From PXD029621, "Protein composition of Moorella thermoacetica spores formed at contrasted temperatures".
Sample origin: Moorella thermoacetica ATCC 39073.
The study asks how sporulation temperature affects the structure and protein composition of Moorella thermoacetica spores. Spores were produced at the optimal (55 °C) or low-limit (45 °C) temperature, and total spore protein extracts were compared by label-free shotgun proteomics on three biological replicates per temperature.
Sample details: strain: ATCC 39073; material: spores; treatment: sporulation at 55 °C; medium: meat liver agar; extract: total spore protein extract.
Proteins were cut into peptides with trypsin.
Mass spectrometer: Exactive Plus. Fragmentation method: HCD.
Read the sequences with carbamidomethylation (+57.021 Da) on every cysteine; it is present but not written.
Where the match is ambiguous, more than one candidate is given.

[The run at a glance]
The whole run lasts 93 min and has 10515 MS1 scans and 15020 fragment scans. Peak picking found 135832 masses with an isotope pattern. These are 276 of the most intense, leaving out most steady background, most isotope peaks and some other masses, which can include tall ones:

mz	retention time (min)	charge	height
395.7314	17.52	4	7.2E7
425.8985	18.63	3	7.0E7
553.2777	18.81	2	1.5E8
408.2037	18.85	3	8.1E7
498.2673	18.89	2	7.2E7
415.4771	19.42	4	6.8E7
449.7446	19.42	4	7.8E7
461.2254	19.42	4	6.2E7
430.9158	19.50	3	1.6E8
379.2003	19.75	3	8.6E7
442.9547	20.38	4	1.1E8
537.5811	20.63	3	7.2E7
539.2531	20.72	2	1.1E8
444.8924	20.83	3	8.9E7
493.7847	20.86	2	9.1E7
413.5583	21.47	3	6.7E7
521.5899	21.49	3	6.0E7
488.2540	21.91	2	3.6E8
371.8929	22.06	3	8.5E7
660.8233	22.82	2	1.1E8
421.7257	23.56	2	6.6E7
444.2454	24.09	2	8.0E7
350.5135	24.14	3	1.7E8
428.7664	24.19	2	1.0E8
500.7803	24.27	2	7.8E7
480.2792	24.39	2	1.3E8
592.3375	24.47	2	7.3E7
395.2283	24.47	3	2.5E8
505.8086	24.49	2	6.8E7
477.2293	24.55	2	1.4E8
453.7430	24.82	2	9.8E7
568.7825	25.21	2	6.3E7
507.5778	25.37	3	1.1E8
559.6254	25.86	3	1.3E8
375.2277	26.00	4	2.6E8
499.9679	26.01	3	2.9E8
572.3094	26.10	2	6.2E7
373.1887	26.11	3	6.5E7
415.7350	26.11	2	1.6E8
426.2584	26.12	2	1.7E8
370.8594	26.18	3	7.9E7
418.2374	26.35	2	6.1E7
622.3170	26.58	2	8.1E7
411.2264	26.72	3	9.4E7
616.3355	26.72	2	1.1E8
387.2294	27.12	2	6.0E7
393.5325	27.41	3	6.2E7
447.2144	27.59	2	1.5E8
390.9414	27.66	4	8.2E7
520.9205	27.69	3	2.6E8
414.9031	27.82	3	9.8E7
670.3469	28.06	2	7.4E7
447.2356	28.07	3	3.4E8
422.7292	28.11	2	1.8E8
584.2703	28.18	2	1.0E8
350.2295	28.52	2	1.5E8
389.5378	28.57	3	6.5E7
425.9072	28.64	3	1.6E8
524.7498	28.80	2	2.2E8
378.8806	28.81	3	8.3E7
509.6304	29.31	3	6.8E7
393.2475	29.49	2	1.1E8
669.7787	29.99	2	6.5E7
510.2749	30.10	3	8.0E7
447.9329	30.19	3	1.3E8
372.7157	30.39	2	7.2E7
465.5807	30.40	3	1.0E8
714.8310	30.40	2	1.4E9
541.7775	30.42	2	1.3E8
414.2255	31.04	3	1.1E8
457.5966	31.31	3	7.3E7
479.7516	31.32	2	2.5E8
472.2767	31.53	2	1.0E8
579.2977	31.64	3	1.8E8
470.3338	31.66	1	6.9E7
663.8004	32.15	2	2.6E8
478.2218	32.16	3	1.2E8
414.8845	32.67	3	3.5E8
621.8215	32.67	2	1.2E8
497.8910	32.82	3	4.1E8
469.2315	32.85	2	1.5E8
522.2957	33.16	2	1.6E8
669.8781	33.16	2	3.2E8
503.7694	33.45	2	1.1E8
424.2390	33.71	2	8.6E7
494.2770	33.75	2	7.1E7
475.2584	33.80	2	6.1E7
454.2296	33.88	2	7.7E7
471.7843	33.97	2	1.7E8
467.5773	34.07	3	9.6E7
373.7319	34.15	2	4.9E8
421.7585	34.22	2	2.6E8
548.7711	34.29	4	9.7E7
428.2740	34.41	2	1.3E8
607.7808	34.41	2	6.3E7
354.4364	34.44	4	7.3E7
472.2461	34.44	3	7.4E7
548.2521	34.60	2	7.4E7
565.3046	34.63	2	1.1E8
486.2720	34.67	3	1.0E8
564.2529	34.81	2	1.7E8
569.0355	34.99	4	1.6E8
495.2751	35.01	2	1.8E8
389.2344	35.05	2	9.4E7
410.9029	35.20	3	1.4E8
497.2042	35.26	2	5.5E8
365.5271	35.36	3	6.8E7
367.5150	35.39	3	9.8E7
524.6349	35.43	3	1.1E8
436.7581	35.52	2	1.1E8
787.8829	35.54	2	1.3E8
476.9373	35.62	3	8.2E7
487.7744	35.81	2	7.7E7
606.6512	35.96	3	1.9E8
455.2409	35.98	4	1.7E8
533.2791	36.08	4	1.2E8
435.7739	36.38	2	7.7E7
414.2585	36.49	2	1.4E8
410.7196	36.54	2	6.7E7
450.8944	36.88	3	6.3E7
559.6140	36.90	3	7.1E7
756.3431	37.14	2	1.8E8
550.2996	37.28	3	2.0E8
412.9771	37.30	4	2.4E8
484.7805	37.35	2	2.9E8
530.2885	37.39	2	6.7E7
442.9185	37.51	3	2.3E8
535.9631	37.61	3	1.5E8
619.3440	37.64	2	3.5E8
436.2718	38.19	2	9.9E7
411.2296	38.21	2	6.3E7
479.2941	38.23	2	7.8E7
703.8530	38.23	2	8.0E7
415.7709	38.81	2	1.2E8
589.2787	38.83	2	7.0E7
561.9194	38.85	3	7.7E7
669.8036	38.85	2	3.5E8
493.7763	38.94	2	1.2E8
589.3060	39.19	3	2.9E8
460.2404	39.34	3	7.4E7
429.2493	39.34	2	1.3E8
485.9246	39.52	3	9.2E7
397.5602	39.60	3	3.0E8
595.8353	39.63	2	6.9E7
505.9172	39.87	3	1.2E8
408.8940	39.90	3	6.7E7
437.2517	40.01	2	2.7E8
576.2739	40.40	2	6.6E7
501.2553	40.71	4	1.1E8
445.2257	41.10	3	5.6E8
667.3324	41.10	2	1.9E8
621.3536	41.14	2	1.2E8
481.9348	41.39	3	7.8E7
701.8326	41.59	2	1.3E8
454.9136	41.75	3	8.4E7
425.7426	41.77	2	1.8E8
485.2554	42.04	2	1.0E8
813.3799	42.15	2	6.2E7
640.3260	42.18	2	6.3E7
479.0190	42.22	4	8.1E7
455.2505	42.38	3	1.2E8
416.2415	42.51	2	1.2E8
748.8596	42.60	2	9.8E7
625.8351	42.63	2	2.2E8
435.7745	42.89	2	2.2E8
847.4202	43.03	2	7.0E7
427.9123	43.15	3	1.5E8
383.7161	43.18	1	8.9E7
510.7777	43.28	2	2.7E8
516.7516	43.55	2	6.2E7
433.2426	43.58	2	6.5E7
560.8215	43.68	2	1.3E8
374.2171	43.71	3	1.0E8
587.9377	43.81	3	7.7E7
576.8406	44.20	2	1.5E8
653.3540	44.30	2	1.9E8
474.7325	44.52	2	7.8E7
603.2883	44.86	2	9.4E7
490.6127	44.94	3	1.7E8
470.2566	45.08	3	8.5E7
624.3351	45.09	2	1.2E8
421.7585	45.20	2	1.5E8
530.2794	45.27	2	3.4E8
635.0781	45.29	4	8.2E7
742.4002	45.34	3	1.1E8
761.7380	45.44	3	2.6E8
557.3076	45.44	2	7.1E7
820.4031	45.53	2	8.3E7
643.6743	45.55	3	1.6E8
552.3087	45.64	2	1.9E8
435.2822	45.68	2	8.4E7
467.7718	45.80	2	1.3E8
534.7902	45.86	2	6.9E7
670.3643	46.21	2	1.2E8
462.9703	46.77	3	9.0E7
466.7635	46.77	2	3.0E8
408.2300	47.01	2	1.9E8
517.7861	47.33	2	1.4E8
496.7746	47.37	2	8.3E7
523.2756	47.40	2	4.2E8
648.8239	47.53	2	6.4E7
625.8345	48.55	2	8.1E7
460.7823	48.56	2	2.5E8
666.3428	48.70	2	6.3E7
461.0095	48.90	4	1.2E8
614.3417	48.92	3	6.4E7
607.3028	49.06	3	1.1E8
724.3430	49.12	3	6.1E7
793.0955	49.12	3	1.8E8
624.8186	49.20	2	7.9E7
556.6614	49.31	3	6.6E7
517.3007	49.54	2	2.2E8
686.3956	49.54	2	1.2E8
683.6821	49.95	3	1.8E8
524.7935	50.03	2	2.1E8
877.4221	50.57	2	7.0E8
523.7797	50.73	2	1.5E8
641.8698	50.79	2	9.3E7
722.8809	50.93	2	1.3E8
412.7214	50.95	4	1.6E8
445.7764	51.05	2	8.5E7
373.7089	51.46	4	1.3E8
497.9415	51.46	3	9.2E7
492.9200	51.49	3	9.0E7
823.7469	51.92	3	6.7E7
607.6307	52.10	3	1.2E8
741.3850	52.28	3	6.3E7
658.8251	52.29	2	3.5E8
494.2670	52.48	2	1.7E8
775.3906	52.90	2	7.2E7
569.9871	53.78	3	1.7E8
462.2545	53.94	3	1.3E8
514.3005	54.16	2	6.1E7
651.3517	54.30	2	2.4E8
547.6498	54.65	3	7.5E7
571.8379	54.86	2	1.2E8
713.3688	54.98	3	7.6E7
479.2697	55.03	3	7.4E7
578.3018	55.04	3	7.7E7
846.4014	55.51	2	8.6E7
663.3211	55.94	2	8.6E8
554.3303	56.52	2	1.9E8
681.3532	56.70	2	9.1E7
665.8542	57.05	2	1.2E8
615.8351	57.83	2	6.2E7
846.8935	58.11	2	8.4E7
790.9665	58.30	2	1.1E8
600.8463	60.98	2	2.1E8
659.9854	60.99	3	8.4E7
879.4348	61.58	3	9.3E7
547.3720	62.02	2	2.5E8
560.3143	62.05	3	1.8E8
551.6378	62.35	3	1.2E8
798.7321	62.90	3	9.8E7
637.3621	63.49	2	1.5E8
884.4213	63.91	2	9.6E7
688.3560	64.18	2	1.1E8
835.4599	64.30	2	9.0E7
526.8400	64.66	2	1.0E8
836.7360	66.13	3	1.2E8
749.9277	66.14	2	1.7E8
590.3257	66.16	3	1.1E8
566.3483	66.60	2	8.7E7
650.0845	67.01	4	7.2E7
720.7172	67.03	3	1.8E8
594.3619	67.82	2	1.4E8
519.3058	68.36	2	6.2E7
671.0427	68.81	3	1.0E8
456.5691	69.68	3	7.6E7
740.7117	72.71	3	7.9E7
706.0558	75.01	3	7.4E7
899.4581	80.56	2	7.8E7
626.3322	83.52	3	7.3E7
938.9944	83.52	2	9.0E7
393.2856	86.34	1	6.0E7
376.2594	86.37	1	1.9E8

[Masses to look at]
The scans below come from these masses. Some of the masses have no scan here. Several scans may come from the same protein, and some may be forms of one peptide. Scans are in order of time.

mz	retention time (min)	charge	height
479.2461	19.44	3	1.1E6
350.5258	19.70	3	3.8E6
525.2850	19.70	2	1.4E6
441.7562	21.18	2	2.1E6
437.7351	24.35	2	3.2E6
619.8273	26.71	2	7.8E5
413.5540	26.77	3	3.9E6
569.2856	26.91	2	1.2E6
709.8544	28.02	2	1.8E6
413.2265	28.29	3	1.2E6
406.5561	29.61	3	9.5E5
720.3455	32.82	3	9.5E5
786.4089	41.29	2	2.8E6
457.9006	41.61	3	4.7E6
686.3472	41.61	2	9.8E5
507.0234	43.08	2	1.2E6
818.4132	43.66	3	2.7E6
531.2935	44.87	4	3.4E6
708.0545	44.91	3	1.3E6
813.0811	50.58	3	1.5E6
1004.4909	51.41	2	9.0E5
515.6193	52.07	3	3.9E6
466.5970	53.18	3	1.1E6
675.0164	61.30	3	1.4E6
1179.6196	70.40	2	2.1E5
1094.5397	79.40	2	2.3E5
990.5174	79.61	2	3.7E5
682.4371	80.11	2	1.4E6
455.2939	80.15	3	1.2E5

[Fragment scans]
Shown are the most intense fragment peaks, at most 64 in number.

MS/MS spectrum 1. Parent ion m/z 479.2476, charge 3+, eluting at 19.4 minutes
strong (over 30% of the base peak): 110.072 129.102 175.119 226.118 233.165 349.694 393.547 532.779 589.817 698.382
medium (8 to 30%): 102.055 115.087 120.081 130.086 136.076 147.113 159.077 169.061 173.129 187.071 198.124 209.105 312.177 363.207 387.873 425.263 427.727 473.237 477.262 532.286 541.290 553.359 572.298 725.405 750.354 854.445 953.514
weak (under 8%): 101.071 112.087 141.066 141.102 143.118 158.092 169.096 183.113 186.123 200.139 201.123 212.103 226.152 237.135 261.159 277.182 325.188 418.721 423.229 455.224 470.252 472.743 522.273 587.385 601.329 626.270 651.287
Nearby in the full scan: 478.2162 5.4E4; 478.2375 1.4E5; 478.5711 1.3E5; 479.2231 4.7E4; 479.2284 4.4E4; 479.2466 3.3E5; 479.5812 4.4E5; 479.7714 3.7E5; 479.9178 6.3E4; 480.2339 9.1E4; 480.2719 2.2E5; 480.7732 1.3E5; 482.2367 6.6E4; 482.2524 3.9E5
Proposed sequence: EGAPQVEGDKIHR (near certain)
Peak labels:
- Imm-Q, 101.071
- a1+, 102.055
- Imm-H, 110.072
- Imm-R-NH3, 112.087
- y1-NH3+, 158.092
- a2+, 159.077
- b2-H2O+, 169.061
- y1+, 175.119
- b2+, 187.071
- int. GAP, 226.118
- y4++, 277.182
- y2+, 312.177
- int. PQV, 325.188
- y6++, 363.207
- y10+++, 393.547
- y7-H2O++, 418.721
- y3+, 425.263
- y7++, 427.727
- y8++, 477.262
- y9-H2O++, 532.286
- y9-NH3++, 532.779
- y9++, 541.290
- y4+, 553.359
- y10++, 589.817
- y6+, 725.405
- y7+, 854.445
- y8+, 953.514

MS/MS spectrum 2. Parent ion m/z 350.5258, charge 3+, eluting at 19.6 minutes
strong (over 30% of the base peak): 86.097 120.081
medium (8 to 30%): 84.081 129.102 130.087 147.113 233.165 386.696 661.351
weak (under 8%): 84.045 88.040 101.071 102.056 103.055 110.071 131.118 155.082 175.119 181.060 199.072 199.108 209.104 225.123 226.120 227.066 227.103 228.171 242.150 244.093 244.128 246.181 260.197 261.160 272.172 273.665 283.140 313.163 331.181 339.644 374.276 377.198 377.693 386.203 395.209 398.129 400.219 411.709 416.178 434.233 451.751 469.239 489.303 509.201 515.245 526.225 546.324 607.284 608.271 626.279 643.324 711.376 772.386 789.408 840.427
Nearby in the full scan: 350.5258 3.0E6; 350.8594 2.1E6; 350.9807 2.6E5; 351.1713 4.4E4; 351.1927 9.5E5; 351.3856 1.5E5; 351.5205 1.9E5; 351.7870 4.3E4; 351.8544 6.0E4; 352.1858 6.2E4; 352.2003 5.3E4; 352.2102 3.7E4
Proposed sequence: FLQDGDKVK (near certain)
Peak labels:
- Imm-Q-NH3, 84.045
- Imm-K-NH3, 84.081
- Imm-L/I, 86.097
- Imm-D, 88.040
- Imm-Q, 101.071
- Imm-F, 120.081
- y1-H2O+, 129.102
- y1-NH3+, 130.087
- y1+, 147.113
- y2-H2O+, 228.171
- a2+, 233.165
- int. LQ, 242.150
- int. QD, 244.093
- int. DK, 244.128
- y2+, 246.181
- b2+, 261.160
- y5++, 273.665
- y6++, 331.181
- y3+, 374.276
- y7-H2O++, 386.203
- y7-NH3++, 386.696
- y7++, 395.209
- int. GDKV, 400.219
- int. DGDK, 416.178
- y8++, 451.751
- y4+, 489.303
- y5+, 546.324
- y6+, 661.351
- y7-NH3+, 772.386
- y7+, 789.408

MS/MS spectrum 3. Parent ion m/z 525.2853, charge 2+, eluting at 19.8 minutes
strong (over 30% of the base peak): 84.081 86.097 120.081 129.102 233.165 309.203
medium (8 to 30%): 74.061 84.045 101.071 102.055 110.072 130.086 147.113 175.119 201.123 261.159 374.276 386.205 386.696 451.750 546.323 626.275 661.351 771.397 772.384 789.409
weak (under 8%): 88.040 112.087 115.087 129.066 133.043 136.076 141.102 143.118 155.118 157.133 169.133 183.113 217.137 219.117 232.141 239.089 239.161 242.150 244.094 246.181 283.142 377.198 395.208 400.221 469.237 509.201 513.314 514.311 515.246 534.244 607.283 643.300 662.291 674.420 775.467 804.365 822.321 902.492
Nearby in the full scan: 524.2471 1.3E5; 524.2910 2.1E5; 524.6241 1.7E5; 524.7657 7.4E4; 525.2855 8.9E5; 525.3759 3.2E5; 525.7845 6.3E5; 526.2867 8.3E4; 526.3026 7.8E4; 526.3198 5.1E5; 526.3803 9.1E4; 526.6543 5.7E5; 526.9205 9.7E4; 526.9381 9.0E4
The same neutral mass as scan 2, at another charge and at about the same time. Shared peaks include scan 2's y1+, y2+, y3+, y5+, y6+, y7+, y7++ and y8++.
Proposed sequence: FLQDGDKVK (near certain)
Peak labels:
- Imm-Q-NH3, 84.045
- Imm-K-NH3, 84.081
- Imm-L/I, 86.097
- Imm-D, 88.040
- Imm-Q, 101.071
- Imm-F, 120.081
- y1-H2O+, 129.102
- y1-NH3+, 130.086
- y1+, 147.113
- a2+, 233.165
- int. LQ, 242.150
- int. QD, 244.094
- y2+, 246.181
- b2+, 261.159
- y3+, 374.276
- y7-H2O++, 386.205
- y7-NH3++, 386.696
- y7++, 395.208
- int. GDKV, 400.221
- y8++, 451.750
- y5+, 546.323
- y6+, 661.351
- y7-H2O+, 771.397
- y7-NH3+, 772.384
- y7+, 789.409
- y8+, 902.492

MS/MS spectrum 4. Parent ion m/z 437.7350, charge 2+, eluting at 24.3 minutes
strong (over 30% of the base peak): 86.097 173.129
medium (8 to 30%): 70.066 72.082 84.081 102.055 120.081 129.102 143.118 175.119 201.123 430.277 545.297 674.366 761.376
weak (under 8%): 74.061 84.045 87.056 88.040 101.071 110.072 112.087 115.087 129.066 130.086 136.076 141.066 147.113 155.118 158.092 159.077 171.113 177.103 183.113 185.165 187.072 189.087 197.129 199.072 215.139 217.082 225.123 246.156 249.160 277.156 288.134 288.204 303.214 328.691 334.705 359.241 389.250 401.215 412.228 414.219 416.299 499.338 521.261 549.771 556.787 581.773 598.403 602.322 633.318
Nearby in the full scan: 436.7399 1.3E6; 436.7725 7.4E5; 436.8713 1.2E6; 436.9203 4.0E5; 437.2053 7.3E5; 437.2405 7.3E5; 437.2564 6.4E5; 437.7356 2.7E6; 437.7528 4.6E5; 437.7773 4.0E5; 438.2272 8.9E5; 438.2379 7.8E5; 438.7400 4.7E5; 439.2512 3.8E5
Proposed sequence: LSEDAIAR (near certain)
Peak labels:
- Imm-E-H2O, 84.045
- Imm-L/I, 86.097
- Imm-D, 88.040
- Imm-E, 102.055
- Imm-R-NH3, 112.087
- y1-NH3+, 158.092
- int. DA-CO, 159.077
- a2+, 173.129
- y1+, 175.119
- b2-H2O+, 183.113
- int. DA, 187.072
- int. SE-CO, 189.087
- int. SE-H2O, 199.072
- b2+, 201.123
- int. SE, 217.082
- y2+, 246.156
- y3+, 359.241
- y4+, 430.277
- y7+, 761.376

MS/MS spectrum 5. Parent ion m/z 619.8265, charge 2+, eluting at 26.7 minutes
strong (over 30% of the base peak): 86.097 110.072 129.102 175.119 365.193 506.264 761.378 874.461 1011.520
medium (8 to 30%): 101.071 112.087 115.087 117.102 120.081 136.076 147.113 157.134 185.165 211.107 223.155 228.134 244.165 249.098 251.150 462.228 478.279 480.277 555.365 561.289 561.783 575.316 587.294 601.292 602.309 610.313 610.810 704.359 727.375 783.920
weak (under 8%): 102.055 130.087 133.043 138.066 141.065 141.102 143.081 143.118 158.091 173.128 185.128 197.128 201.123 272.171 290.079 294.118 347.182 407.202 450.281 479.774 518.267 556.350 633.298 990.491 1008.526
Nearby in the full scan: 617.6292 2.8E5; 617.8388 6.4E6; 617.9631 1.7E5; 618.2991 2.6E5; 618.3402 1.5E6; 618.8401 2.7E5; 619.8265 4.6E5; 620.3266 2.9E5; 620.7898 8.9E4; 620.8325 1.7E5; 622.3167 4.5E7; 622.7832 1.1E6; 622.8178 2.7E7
Proposed sequence: VQHLGELSAER (near certain)
Peak labels:
- Imm-L/I, 86.097
- Imm-Q, 101.071
- Imm-E, 102.055
- Imm-H, 110.072
- Imm-R-NH3, 112.087
- y1-NH3+, 158.091
- int. LS-CO, 173.128
- y1+, 175.119
- int. LS, 201.123
- b2-NH3+, 211.107
- int. HL-CO, 223.155
- b2+, 228.134
- int. HL, 251.150
- b3-H2O+, 347.182
- b3+, 365.193
- a4+, 450.281
- y4+, 462.228
- b4+, 478.279
- y9++, 506.264
- b5-NH3+, 518.267
- y10-H2O++, 561.289
- y10-NH3++, 561.783
- y5+, 575.316
- y6+, 704.359
- y7+, 761.378
- y8+, 874.461
- y9+, 1011.520

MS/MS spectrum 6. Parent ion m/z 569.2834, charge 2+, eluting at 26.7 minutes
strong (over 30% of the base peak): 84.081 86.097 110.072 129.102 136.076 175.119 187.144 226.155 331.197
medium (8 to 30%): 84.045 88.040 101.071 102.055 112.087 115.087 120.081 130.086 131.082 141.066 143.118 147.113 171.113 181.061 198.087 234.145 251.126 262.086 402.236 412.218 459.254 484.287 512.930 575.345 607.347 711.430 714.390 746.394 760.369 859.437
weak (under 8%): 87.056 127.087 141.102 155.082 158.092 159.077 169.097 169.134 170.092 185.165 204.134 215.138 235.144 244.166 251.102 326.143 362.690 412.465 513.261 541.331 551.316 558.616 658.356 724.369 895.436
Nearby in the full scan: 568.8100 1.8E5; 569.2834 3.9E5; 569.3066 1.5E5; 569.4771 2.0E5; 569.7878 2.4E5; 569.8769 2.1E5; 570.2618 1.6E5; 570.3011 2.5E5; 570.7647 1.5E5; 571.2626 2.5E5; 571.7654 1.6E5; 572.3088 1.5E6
Proposed sequence: NM(ox)TM(ox)ILAPKS (very likely)
Peak labels:
- Imm-K-NH3, 84.081
- Imm-L/I, 86.097
- a1+, 87.056
- y1-H2O+, 88.040
- b2-CH4SO+, 198.087
- y2+, 234.145
- b2+, 262.086
- y3+, 331.197
- y4+, 402.236

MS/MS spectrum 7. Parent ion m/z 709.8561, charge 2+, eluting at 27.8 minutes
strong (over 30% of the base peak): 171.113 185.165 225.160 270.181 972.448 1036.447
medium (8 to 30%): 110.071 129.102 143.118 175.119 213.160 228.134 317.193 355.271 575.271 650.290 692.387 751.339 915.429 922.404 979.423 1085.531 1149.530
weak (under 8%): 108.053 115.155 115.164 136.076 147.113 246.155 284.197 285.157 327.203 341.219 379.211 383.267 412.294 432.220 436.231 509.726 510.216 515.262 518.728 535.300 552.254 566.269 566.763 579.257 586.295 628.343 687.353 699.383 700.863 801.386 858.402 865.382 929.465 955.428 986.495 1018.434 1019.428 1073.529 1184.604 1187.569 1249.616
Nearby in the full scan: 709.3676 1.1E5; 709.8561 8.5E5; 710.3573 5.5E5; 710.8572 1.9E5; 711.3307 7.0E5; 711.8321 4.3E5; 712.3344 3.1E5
Proposed sequence: VAVIGGGNTAM(ox)DAAR (near certain)
Peak labels:
- a2+, 143.118
- b2+, 171.113
- y1+, 175.119
- int. VI-CO, 185.165
- int. VI, 213.160
- int. IGG, 228.134
- y2+, 246.155
- b3+, 270.181
- int. AVI, 284.197
- int. IGGG, 285.157
- y3+, 317.193
- int. VIGG, 327.203
- int. AVIG, 341.219
- a4+, 355.271
- b4+, 383.267
- y4+, 432.220
- y11-H2O++, 509.726
- y11-NH3++, 510.216
- y11++, 518.728
- y12-H2O++, 566.269
- y12++, 575.271
- y5+, 579.257
- y6-CH4SO+, 586.295
- y6+, 650.290
- y7+, 751.339
- y8-CH4SO+, 801.386
- y9-CH4SO+, 858.402
- y8+, 865.382
- y10-CH4SO+, 915.429
- y9+, 922.404
- y11-CH4SO+, 972.448
- y10+, 979.423
- y11-H2O+, 1018.434
- y11-NH3+, 1019.428
- y11+, 1036.447
- y12-CH4SO+, 1085.531
- y12+, 1149.530
- y13-CH4SO+, 1184.604

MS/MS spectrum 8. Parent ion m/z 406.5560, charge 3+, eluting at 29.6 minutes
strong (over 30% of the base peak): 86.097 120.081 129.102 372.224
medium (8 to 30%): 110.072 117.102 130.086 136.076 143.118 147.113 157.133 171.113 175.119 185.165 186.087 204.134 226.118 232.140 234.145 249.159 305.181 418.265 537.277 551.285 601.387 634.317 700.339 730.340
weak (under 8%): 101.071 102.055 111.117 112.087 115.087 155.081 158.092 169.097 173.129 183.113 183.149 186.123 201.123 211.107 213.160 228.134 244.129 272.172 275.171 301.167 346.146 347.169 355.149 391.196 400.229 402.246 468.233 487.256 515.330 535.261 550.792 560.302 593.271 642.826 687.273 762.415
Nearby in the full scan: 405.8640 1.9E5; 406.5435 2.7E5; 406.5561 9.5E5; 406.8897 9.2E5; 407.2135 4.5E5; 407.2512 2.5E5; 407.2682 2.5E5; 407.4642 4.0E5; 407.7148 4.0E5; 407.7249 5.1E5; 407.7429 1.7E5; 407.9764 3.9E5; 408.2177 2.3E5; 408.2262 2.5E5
Proposed sequence: VQEVKFDPAGK (near certain)
Peak labels:
- Imm-Q, 101.071
- Imm-E, 102.055
- Imm-F, 120.081
- y1-H2O+, 129.102
- y1-NH3+, 130.086
- y1+, 147.113
- y2-H2O+, 186.123
- y2+, 204.134
- b2-NH3+, 211.107
- int. PAG, 226.118
- b2+, 228.134
- y5++, 244.129
- y3+, 275.171
- y4+, 372.224
- int. KFD, 391.196
- y10-H2O++, 550.792
- y10-NH3++, 551.285
- y6+, 634.317
- y7+, 762.415

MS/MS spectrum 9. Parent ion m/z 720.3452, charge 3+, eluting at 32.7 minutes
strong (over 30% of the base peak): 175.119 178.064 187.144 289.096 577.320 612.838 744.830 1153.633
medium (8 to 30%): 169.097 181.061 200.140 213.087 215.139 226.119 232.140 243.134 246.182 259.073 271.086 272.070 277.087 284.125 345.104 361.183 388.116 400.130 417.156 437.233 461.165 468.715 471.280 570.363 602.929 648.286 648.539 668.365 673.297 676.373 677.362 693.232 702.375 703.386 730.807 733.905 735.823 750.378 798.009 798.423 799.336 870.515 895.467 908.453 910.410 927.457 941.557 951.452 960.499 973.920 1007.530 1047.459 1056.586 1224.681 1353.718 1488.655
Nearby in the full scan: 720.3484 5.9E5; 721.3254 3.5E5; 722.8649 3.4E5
Proposed sequence: CQQM(ox)ELEAPDASGRPGVAVK (near certain)
Peak labels:
- int. AP, 169.097
- int. PD, 213.087
- int. EL-CO, 215.139
- int. EL, 243.134
- y2+, 246.182
- int. M(ox)E-H2O, 259.073
- b2-H2O+, 271.086
- b2-NH3+, 272.070
- int. M(ox)E, 277.087
- int. APD, 284.125
- b2+, 289.096
- b3-NH3+, 400.130
- b3+, 417.156
- y10++, 471.280
- y6+, 570.363
- y12++, 577.320
- y13++, 612.838
- y14-H2O++, 668.365
- y14++, 677.362
- b5+, 693.232
- y15++, 733.905
- y16++, 798.423
- y9+, 870.515
- y18-NH3++, 927.457
- y10+, 941.557
- y11+, 1056.586
- y12+, 1153.633
- y13+, 1224.681
- y14+, 1353.718

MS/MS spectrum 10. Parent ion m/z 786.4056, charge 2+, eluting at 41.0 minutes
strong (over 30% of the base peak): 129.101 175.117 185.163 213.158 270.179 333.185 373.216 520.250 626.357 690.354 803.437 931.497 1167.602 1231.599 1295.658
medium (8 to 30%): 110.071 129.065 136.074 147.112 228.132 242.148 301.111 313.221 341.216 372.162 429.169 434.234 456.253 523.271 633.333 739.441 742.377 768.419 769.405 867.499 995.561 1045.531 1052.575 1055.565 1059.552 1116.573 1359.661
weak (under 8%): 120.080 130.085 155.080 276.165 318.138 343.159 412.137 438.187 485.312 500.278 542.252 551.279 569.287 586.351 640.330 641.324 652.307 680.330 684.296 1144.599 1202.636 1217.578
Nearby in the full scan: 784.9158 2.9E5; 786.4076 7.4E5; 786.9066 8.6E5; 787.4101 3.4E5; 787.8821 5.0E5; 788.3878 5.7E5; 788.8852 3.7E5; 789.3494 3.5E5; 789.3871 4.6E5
Proposed sequence: LVGADGQQLGIM(ox)PTR (very likely)
Peak labels:
- int. GA, 129.065
- y1+, 175.117
- a2+, 185.163
- b2+, 213.158
- int. VGA, 228.132
- int. QL, 242.148
- b3+, 270.179
- y2+, 276.165
- int. DGQ, 301.111
- a4+, 313.221
- b4+, 341.216
- int. VGAD, 343.159
- y3+, 373.216
- int. DGQQ, 429.169
- y4-CH4SO+, 456.253
- y4+, 520.250
- y6-CH4SO+, 626.357
- y5+, 633.333
- b7+, 641.324
- y13++, 680.330
- y6+, 690.354
- y7-CH4SO+, 739.441
- y7+, 803.437
- y8-CH4SO+, 867.499
- y8+, 931.497
- y9-CH4SO+, 995.561
- y10-CH4SO+, 1052.575
- y9+, 1059.552
- y10+, 1116.573
- y11-CH4SO+, 1167.602
- y11+, 1231.599
- y13-CH4SO+, 1295.658
- y13+, 1359.661

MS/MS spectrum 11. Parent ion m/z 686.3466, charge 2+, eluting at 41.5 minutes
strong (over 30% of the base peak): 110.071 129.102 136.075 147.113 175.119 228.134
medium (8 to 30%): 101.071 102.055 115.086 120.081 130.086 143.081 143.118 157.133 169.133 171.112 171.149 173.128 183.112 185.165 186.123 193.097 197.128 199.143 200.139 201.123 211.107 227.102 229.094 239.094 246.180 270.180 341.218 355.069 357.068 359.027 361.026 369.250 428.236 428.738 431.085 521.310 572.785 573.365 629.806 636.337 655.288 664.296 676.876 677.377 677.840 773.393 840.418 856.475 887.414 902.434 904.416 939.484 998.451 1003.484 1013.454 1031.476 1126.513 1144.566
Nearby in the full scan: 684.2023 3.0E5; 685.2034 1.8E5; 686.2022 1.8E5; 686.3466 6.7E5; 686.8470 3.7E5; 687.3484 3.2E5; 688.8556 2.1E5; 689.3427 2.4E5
Proposed sequence: LNIEEHDFQVK (near certain)
Peak labels:
- Imm-Q, 101.071
- Imm-E, 102.055
- Imm-H, 110.071
- Imm-F, 120.081
- y1-H2O+, 129.102
- y1-NH3+, 130.086
- y1+, 147.113
- a2+, 200.139
- b2-NH3+, 211.107
- b2+, 228.134
- y2+, 246.180
- b3+, 341.218
- y4+, 521.310
- y9++, 572.785
- y10++, 629.806
- y5+, 636.337
- precursor-NH3++, 677.840
- y6+, 773.393
- y7+, 902.434
- b8+, 998.451
- y8+, 1031.476
- b9+, 1126.513
- y9+, 1144.566

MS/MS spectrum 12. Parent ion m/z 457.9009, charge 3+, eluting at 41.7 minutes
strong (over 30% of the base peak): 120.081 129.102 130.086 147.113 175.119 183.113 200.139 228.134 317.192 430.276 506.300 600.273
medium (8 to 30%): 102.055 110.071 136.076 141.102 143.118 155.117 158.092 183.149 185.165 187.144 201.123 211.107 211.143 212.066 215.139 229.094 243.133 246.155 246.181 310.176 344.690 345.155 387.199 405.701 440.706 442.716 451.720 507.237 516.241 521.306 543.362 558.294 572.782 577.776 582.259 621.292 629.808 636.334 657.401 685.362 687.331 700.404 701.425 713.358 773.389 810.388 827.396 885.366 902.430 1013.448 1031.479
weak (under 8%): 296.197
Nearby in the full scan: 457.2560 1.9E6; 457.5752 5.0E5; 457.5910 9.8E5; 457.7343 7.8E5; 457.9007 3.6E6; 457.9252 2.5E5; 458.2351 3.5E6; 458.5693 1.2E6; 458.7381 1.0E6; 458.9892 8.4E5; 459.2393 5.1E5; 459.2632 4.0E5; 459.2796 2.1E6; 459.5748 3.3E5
The same neutral mass as scan 11, at another charge and at about the same time. Recurring here: that scan's y2+, y4+, y5+, y6+, y7+, y8+, y9++ and y10++.
Proposed sequence: LNIEEHDFQVK (near certain)
Peak labels:
- Imm-E, 102.055
- Imm-H, 110.071
- Imm-F, 120.081
- y1-H2O+, 129.102
- y1-NH3+, 130.086
- y1+, 147.113
- a2+, 200.139
- b2-NH3+, 211.107
- int. IE-CO, 215.139
- b2+, 228.134
- int. IE, 243.133
- y2+, 246.181
- y6++, 387.199
- y7-H2O++, 442.716
- y7++, 451.720
- y8-H2O++, 507.237
- y8++, 516.241
- y4+, 521.306
- y9++, 572.782
- y10-NH3++, 621.292
- y10++, 629.808
- y5+, 636.334
- y6+, 773.389
- y7+, 902.430
- y8-H2O+, 1013.448
- y8+, 1031.479

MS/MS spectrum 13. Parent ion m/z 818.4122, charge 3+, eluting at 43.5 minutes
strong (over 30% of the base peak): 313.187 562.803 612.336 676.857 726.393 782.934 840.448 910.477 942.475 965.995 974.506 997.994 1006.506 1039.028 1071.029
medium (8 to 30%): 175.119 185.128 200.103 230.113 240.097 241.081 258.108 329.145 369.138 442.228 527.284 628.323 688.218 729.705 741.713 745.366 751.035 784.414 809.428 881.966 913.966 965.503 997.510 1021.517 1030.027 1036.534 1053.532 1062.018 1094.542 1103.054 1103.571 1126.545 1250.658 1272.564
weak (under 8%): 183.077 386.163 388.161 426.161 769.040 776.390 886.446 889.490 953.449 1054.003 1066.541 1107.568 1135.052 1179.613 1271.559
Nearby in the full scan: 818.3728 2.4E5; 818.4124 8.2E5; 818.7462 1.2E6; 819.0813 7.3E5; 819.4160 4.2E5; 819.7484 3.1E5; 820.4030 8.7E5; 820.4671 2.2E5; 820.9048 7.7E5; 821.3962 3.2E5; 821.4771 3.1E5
Proposed sequence: IAQEQGM(ox)DLVEVAPTARPPVCR (near certain)
Peak labels:
- y1+, 175.119
- b2+, 185.128
- int. AQ, 200.103
- int. QE-CO, 230.113
- int. QE-H2O, 240.097
- int. QE, 258.108
- b3+, 313.187
- int. AQE, 329.145
- b4+, 442.228
- y9++, 527.284
- y10++, 562.803
- y11++, 612.336
- y5+, 628.323
- y12++, 676.857
- y13++, 726.393
- y14++, 782.934
- y15++, 840.448
- y16-CH4SO++, 881.966
- y17-CH4SO++, 910.477
- y16++, 913.966
- y17++, 942.475
- y18-CH4SO++, 974.506
- y18-NH3++, 997.994
- y18++, 1006.506
- y9-NH3+, 1036.534
- y19-CH4SO++, 1039.028
- y19-H2O++, 1062.018
- y19++, 1071.029
- y20-CH4SO++, 1103.054
- y10-NH3+, 1107.568
- y20-NH3++, 1126.545
- y20++, 1135.052

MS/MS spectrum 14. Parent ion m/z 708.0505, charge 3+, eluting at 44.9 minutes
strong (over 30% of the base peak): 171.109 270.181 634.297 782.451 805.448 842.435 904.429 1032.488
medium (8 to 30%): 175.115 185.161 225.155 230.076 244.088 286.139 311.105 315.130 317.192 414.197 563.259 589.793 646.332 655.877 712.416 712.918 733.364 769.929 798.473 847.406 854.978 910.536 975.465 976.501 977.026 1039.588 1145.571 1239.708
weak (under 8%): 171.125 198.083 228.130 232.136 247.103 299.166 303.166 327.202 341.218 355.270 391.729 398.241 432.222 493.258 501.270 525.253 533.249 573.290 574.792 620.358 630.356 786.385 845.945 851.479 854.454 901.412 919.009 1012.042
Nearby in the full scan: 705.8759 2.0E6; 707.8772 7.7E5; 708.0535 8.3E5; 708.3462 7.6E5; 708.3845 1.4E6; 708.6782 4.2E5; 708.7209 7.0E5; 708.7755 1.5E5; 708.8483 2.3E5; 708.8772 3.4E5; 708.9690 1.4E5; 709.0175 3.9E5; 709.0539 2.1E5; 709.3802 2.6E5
Proposed sequence: VADQVADLASIEKPPKVEGR (very likely)
Peak labels:
- b3+, 286.139
- int. ADQ, 315.130
- y7++, 391.729
- b4+, 414.197
- y11++, 620.358
- y12++, 655.877
- y13++, 712.416
- y13++ isotope, 712.918
- y14++, 769.929
- y7+, 782.451
- y15++, 805.448
- y16++, 854.978
- y17++, 919.009
- y19++, 1012.042
- y9+, 1039.588
- y11+, 1239.708
Probably co-isolated: VAVIGAGNVAMDAAR, charge 2, m/z 707.88; its peaks: b3+ 270.181, y3+ 317.192, y4+ 432.222, y5+ 563.259, y6+ 634.297, y7+ 733.364, y8+ 847.406, y9+ 904.429, y10+ 975.465, y11+ 1032.488, y12+ 1145.571

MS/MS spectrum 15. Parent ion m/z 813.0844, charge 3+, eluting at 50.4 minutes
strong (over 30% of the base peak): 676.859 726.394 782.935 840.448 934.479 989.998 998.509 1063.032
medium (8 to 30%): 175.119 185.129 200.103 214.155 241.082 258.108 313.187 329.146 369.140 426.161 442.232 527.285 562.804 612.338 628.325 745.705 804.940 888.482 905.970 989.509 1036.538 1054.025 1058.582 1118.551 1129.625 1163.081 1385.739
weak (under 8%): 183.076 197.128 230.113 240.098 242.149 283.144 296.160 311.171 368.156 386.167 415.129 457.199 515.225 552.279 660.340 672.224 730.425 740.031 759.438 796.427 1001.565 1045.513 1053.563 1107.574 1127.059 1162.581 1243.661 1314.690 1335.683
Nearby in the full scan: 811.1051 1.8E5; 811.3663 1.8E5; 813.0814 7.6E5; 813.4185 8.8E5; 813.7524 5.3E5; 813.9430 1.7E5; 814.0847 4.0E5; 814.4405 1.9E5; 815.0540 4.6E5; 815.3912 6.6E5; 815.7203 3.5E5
Against scan 13, this peptide measures about 15.98 Da lighter. The peaks in common include that scan's y5+, y9++, y10++, y11++, y12++, y13++, y14++ and y15++. Shifted by that mass, divided by the ion's charge: scan 13's y16++ to 905.970, y17++ to 934.479, y18++ to 998.509, y19++ to 1063.032, y20++ to 1127.059.
Proposed sequence: IAQEQGMDLVEVAPTARPPVCR (near certain)
Peak labels:
- y1+, 175.119
- b2+, 185.129
- int. PV, 197.128
- int. AQ, 200.103
- int. QE-CO, 230.113
- int. QE-H2O, 240.098
- int. QE, 258.108
- b3-NH3+, 296.160
- b3+, 313.187
- int. AQE, 329.146
- int. QEQ-H2O, 368.156
- int. QEQ, 386.167
- b4+, 442.232
- y9++, 527.285
- b5-H2O+, 552.279
- y10++, 562.804
- y11++, 612.338
- y5+, 628.325
- y12++, 676.859
- y13++, 726.394
- y14++, 782.935
- y15++, 840.448
- y16++, 905.970
- y17++, 934.479
- y18-H2O++, 989.509
- y18-NH3++, 989.998
- y18++, 998.509
- y9-NH3+, 1036.538
- y9+, 1053.563
- y19-H2O++, 1054.025
- y19++, 1063.032
- y10-NH3+, 1107.574
- y20-NH3++, 1118.551
- y20++, 1127.059
- y21++, 1162.581
- y21++ isotope, 1163.081
- y12-NH3+, 1335.683

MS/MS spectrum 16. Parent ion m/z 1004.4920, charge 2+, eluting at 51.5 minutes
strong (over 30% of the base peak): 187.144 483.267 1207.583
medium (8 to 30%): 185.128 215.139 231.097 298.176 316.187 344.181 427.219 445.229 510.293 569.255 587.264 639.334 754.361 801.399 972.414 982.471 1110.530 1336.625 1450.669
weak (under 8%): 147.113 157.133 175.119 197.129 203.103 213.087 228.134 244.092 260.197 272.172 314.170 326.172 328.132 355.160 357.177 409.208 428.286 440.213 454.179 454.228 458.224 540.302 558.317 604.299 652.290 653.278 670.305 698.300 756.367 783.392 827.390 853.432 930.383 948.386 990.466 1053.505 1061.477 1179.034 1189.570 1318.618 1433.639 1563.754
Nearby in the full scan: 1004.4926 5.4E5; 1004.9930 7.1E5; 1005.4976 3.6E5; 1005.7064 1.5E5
Proposed sequence: TITEINEPGAEVDESYLK (near certain)
Peak labels:
- y1+, 147.113
- a2+, 187.144
- b2-H2O+, 197.129
- int. TE-CO, 203.103
- int. TE-H2O, 213.087
- b2+, 215.139
- int. IN, 228.134
- int. TE, 231.097
- int. NE, 244.092
- y2+, 260.197
- b3-H2O+, 298.176
- b3+, 316.187
- int. ITE-H2O, 326.172
- int. ITE, 344.181
- int. EPGA, 355.160
- int. EIN, 357.177
- b4-H2O+, 427.219
- b4+, 445.229
- int. INEP, 454.228
- int. TEIN, 458.224
- y4+, 510.293
- b5-H2O+, 540.302
- b5+, 558.317
- int. PGAEVD, 569.255
- y11++, 604.299
- y5+, 639.334
- y6+, 754.361
- b7-H2O+, 783.392
- b7+, 801.399
- y7+, 853.432
- y8+, 982.471
- y9+, 1053.505
- y10+, 1110.530
- y11-H2O+, 1189.570
- y11+, 1207.583
- y12-H2O+, 1318.618
- y12+, 1336.625
- y13-NH3+, 1433.639
- y13+, 1450.669
- y14+, 1563.754

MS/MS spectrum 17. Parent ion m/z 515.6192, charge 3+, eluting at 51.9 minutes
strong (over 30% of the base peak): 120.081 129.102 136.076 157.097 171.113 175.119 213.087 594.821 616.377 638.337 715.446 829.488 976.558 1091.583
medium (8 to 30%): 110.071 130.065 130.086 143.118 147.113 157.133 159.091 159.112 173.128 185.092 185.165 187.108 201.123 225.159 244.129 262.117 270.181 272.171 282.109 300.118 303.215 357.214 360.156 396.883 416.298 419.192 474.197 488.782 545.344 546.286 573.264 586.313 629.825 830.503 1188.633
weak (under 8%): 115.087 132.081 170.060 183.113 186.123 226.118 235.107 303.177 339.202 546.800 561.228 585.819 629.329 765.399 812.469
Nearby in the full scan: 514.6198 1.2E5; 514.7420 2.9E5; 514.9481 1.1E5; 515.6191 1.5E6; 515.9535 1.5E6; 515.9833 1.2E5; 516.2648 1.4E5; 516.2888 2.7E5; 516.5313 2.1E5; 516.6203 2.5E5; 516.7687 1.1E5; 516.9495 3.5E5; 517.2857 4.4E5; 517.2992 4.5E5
Proposed sequence: LGVSPDFNVAELKR (near certain)
Peak labels:
- Imm-F, 120.081
- int. GV-CO, 129.102
- a2+, 143.118
- int. GV, 157.097
- int. VS-CO, 159.112
- b2+, 171.113
- y1+, 175.119
- int. SP, 185.092
- int. VS, 187.108
- int. PD, 213.087
- int. GVS-H2O, 226.118
- int. GVS, 244.129
- int. FN, 262.117
- b3+, 270.181
- int. SPD-H2O, 282.109
- int. SPD, 300.118
- y2+, 303.215
- b4-H2O+, 339.202
- b4+, 357.214
- int. PDF, 360.156
- y3+, 416.298
- int. PDFN, 474.197
- y8++, 488.782
- y4+, 545.344
- int. PDFNV, 573.264
- y10-H2O++, 585.819
- y10-NH3++, 586.313
- y10++, 594.821
- y5+, 616.377
- y11-H2O++, 629.329
- y11-NH3++, 629.825
- y11++, 638.337
- y6+, 715.446
- y7-NH3+, 812.469
- y7+, 829.488
- y8+, 976.558
- y9+, 1091.583
- y10+, 1188.633

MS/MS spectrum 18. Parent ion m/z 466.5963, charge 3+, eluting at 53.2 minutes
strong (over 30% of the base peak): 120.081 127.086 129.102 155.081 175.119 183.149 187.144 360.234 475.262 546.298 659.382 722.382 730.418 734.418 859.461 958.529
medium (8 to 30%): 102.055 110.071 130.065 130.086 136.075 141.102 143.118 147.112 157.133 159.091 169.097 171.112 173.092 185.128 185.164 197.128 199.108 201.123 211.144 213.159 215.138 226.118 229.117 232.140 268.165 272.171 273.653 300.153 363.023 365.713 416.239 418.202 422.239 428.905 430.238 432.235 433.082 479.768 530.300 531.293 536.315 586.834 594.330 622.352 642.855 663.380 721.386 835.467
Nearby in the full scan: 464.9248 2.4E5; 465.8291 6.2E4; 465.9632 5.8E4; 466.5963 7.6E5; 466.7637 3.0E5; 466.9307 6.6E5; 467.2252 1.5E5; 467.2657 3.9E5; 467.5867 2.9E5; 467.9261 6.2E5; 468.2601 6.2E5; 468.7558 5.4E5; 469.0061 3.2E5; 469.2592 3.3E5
Proposed sequence: GPATIVEAIADGRK (near certain)
Peak labels:
- Imm-E, 102.055
- a2+, 127.086
- y1-H2O+, 129.102
- y1-NH3+, 130.086
- int. PA-CO, 141.102
- y1+, 147.112
- b2+, 155.081
- int. AI-CO, 157.133
- int. PA, 169.097
- int. AT, 173.092
- int. AI, 185.128
- int. IV-CO, 185.164
- int. TI-CO, 187.144
- int. TI-H2O, 197.128
- int. VE-CO, 201.123
- int. IV, 213.159
- int. TI, 215.138
- b3+, 226.118
- int. VE, 229.117
- y5++, 273.653
- int. VEA, 300.153
- y3+, 360.234
- y7++, 365.713
- b5-H2O+, 422.239
- y8++, 430.238
- y4+, 475.262
- y9++, 479.768
- y10++, 536.315
- y5+, 546.298
- y11++, 586.834
- y12++, 622.352
- y6+, 659.382
- b8-H2O+, 721.386
- y7+, 730.418
- y8+, 859.461
- y9+, 958.529

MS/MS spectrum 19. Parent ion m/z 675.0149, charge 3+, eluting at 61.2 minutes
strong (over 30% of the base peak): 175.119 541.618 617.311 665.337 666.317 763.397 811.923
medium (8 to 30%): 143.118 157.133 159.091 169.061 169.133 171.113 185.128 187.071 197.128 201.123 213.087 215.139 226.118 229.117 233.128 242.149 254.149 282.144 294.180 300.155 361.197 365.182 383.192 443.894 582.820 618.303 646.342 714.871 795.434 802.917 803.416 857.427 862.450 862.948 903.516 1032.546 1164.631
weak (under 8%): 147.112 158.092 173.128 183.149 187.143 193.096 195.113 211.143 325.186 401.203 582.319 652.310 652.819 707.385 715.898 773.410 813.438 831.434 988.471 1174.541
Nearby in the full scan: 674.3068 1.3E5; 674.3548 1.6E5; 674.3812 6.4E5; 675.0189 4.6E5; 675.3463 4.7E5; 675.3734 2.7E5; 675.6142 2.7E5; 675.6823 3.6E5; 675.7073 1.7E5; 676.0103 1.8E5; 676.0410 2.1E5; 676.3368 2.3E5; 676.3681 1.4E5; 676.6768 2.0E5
Proposed sequence: EGLTPPVPGAVPFDREWR (near certain)
Peak labels:
- int. GL-CO, 143.118
- y1-NH3+, 158.092
- Imm-W, 159.091
- b2-H2O+, 169.061
- int. PV-CO, 169.133
- int. GL, 171.113
- y1+, 175.119
- b2+, 187.071
- int. LT-CO, 187.143
- int. PP, 195.113
- int. PV, 197.128
- int. LT, 215.139
- int. PGA, 226.118
- int. VPG, 254.149
- b3-H2O+, 282.144
- int. PPV, 294.180
- b3+, 300.155
- int. VPGA, 325.186
- y2+, 361.197
- b4-H2O+, 383.192
- b4+, 401.203
- y4+, 646.342
- y11++, 665.337
- y12++, 714.871
- y13++, 763.397
- y14-H2O++, 802.917
- y14-NH3++, 803.416
- y14++, 811.923
- y15++, 862.450
- y15++ isotope, 862.948
- y7-NH3+, 988.471

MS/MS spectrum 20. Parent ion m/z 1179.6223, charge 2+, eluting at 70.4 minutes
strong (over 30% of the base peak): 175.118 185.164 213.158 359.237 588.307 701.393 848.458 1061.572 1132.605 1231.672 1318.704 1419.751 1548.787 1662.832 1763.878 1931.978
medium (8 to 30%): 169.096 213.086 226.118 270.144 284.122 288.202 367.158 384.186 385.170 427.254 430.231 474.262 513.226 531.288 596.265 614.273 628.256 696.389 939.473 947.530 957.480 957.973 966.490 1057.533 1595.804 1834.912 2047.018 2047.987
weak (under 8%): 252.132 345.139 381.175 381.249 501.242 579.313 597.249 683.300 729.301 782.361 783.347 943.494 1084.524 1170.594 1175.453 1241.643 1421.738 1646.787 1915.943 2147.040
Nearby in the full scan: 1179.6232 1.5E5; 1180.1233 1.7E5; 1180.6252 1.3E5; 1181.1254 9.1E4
Proposed sequence: IVVDPATNETSVANVFIGGDALR (near certain)
Peak labels:
- int. PA, 169.096
- y1+, 175.118
- a2+, 185.164
- int. DP, 213.086
- b2+, 213.158
- int. PAT-H2O, 252.132
- int. PAT, 270.144
- int. DPA, 284.122
- y2+, 288.202
- int. TNE, 345.139
- y3+, 359.237
- int. PATN, 384.186
- int. DPAT, 385.170
- b4+, 427.254
- y4+, 474.262
- int. PATNE, 513.226
- y5+, 531.288
- y6+, 588.307
- int. PATNET, 614.273
- b7+, 696.389
- y7+, 701.393
- y8+, 848.458
- b9+, 939.473
- y9+, 947.530
- y19-H2O++, 957.480
- y19-NH3++, 957.973
- y19++, 966.490
- y10+, 1061.572
- y11+, 1132.605
- precursor-H2O++, 1170.594
- y12+, 1231.672
- y13+, 1318.704
- y14+, 1419.751
- y15+, 1548.787
- y16+, 1662.832
- y17+, 1763.878
- y18+, 1834.912
- y19+, 1931.978
- y20+, 2047.018

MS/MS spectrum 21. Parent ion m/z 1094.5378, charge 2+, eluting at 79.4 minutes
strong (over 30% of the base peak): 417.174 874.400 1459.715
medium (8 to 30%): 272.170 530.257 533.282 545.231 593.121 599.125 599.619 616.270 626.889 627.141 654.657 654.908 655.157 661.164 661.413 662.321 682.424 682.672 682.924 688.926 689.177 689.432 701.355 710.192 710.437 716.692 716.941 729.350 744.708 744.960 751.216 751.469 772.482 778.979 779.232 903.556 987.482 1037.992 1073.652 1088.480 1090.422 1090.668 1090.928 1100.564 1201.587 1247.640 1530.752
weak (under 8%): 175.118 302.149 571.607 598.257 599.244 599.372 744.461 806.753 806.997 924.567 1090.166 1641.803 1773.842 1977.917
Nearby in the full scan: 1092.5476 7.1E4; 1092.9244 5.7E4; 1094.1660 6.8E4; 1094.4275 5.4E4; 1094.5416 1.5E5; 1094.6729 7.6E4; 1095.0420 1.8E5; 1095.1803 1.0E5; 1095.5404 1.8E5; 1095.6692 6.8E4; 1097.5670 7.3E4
Proposed sequence: IPGFDQAPDFIIPDEFNPR (near certain)
Peak labels:
- y1+, 175.118
- y2+, 272.170
- int. PGF, 302.149
- int. PGFD, 417.174
- b5+, 530.257
- y4+, 533.282
- int. PGFDQ, 545.231
- int. PGFDQA, 616.270
- y5+, 662.321
- a7+, 701.355
- b7+, 729.350
- y7+, 874.400
- y8+, 987.482
- y18++, 1037.992
- y9+, 1100.564
- b11+, 1201.587
- y10+, 1247.640
- y12+, 1459.715
- y13+, 1530.752
- y14-NH3+, 1641.803
- y15+, 1773.842
- y17+, 1977.917

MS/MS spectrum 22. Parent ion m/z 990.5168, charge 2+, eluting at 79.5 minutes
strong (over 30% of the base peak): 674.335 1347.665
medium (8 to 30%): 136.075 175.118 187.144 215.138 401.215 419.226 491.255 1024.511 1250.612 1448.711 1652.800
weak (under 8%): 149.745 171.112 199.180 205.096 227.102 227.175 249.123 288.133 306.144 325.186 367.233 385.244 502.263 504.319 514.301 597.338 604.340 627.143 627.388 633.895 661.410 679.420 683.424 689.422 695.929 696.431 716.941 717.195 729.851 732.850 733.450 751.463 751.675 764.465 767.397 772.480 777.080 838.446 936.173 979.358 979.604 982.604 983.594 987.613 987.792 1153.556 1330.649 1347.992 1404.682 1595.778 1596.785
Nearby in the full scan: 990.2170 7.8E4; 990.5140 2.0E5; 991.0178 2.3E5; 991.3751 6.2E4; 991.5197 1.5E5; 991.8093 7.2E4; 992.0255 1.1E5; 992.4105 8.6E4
Proposed sequence: TILGFTPPEWAYITSQR (near certain)
Peak labels:
- Imm-Y, 136.075
- int. LG, 171.112
- y1+, 175.118
- a2+, 187.144
- int. IL-CO, 199.180
- int. GF, 205.096
- b2+, 215.138
- int. PE, 227.102
- int. IL, 227.175
- int. FT, 249.123
- int. GFT-H2O, 288.133
- int. GFT, 306.144
- b4-H2O+, 367.233
- b4+, 385.244
- int. LGFT, 419.226
- y4+, 491.255
- b5-H2O+, 514.301
- y5+, 604.340
- y11++, 674.335
- y6+, 767.397
- y7+, 838.446
- y8+, 1024.511
- y9+, 1153.556
- y10+, 1250.612
- y11-NH3+, 1330.649
- y11+, 1347.665
- y12+, 1448.711
- y13+, 1595.778
- y13+ isotope, 1596.785
- y14+, 1652.800

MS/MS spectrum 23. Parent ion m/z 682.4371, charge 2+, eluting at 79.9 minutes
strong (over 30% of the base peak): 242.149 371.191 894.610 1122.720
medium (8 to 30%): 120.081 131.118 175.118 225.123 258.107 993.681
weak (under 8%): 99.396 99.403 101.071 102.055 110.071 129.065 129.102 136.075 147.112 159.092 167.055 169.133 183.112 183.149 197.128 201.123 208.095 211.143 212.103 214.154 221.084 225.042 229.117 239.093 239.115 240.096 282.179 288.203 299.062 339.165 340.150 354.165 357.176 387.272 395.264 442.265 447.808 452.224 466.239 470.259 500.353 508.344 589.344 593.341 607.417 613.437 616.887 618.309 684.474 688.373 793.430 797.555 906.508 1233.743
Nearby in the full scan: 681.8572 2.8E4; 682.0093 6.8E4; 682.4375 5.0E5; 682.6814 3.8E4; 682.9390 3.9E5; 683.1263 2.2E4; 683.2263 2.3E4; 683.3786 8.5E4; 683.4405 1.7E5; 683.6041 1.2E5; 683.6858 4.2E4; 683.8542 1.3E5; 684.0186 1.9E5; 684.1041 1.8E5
Proposed sequence: IQEVPLALIVLR (near certain)
Peak labels:
- Imm-Q, 101.071
- Imm-E, 102.055
- int. VP-CO, 169.133
- y1+, 175.118
- int. PL-CO, 183.149
- int. VP, 197.128
- int. EV-CO, 201.123
- int. PL, 211.143
- a2+, 214.154
- b2-NH3+, 225.123
- int. EV, 229.117
- int. QE-H2O, 240.096
- b2+, 242.149
- int. QE, 258.107
- int. PLA, 282.179
- y2+, 288.203
- int. QEV-H2O, 339.165
- b3-NH3+, 354.165
- int. QEV, 357.176
- b3+, 371.191
- y3+, 387.272
- int. PLAL, 395.264
- a4+, 442.265
- y8++, 447.808
- b4+, 470.259
- y4+, 500.353
- int. PLALI, 508.344
- int. PLALIV, 607.417
- y5+, 613.437
- y11-H2O++, 616.887
- y6+, 684.474
- y7+, 797.555
- y8+, 894.610
- y9+, 993.681
- y10+, 1122.720
- y11-NH3+, 1233.743

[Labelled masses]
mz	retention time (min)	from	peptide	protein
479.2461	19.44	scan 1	EGAPQVEGDKIHR	Uncharacterized protein (Q2RG72)
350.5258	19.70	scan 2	FLQDGDKVK	infC
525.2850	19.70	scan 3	FLQDGDKVK	infC
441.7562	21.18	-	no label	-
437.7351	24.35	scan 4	LSEDAIAR	FAD dependent oxidoreductase (Q2RH42)
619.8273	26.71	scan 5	VQHLGELSAER	Uncharacterized protein (Q2RG72)
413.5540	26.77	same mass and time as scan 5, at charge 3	VQHLGELSAER	Uncharacterized protein (Q2RG72)
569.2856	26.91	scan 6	NM(ox)TM(ox)ILAPKS	infC
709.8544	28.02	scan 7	VAVIGGGNTAM(ox)DAAR	FAD dependent oxidoreductase (Q2RH42)
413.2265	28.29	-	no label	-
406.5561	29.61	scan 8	VQEVKFDPAGK	FAD dependent oxidoreductase (Q2RH42)
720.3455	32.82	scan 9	CQQM(ox)ELEAPDASGRPGVAVK	FAD dependent oxidoreductase (Q2RH42)
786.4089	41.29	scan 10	LVGADGQQLGIM(ox)PTR	infC
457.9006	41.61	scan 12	LNIEEHDFQVK	infC
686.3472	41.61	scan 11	LNIEEHDFQVK	infC
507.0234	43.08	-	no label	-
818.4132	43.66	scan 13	IAQEQGM(ox)DLVEVAPTARPPVCR	infC
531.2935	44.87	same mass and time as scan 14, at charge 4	VADQVADLASIEKPPKVEGR	infC
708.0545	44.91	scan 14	VADQVADLASIEKPPKVEGR	infC
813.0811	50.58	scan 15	IAQEQGMDLVEVAPTARPPVCR	infC
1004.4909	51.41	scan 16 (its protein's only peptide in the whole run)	TITEINEPGAEVDESYLK	Tagatose-6-phosphate kinase (Q2RMI7) (rests on one peptide)
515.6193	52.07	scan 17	LGVSPDFNVAELKR	FAD dependent oxidoreductase (Q2RH42)
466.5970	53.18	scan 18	GPATIVEAIADGRK	FAD dependent oxidoreductase (Q2RH42)
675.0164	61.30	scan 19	EGLTPPVPGAVPFDREWR	FAD dependent oxidoreductase (Q2RH42)
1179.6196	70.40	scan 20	IVVDPATNETSVANVFIGGDALR	FAD dependent oxidoreductase (Q2RH42)
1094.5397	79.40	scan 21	IPGFDQAPDFIIPDEFNPR	Uncharacterized protein (Q2RG72)
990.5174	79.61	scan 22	TILGFTPPEWAYITSQR	Uncharacterized protein (Q2RG72)
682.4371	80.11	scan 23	IQEVPLALIVLR	Uncharacterized protein (Q2RG72)
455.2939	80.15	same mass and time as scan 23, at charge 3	IQEVPLALIVLR	Uncharacterized protein (Q2RG72)

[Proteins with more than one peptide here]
- Scans 1, 5, 21, 22 and 23: 5 peptides of Uncharacterized protein (Moth_2280, Q2RG72). These scans cover residues 72-100, 148-160, 235-253 and 274-284 of its 342 residues.
- Scans 2, 3, 6, 10, 11, 12, 13, 14 and 15: 6 peptides of Translation initiation factor IF-3 (infC, Q2RHN0). These scans cover residues 3-17, 22-43, 77-87, 94-102 and 125-154 of its 154 residues.
- Scans 4, 7, 8, 9, 17, 18, 19 and 20: 8 peptides of FAD dependent oxidoreductase (Moth_1949, Q2RH42). These scans cover residues 586-593, 607-620, 670-684, 739-758, 796-832, 841-858 and 982-992 of its 1016 residues.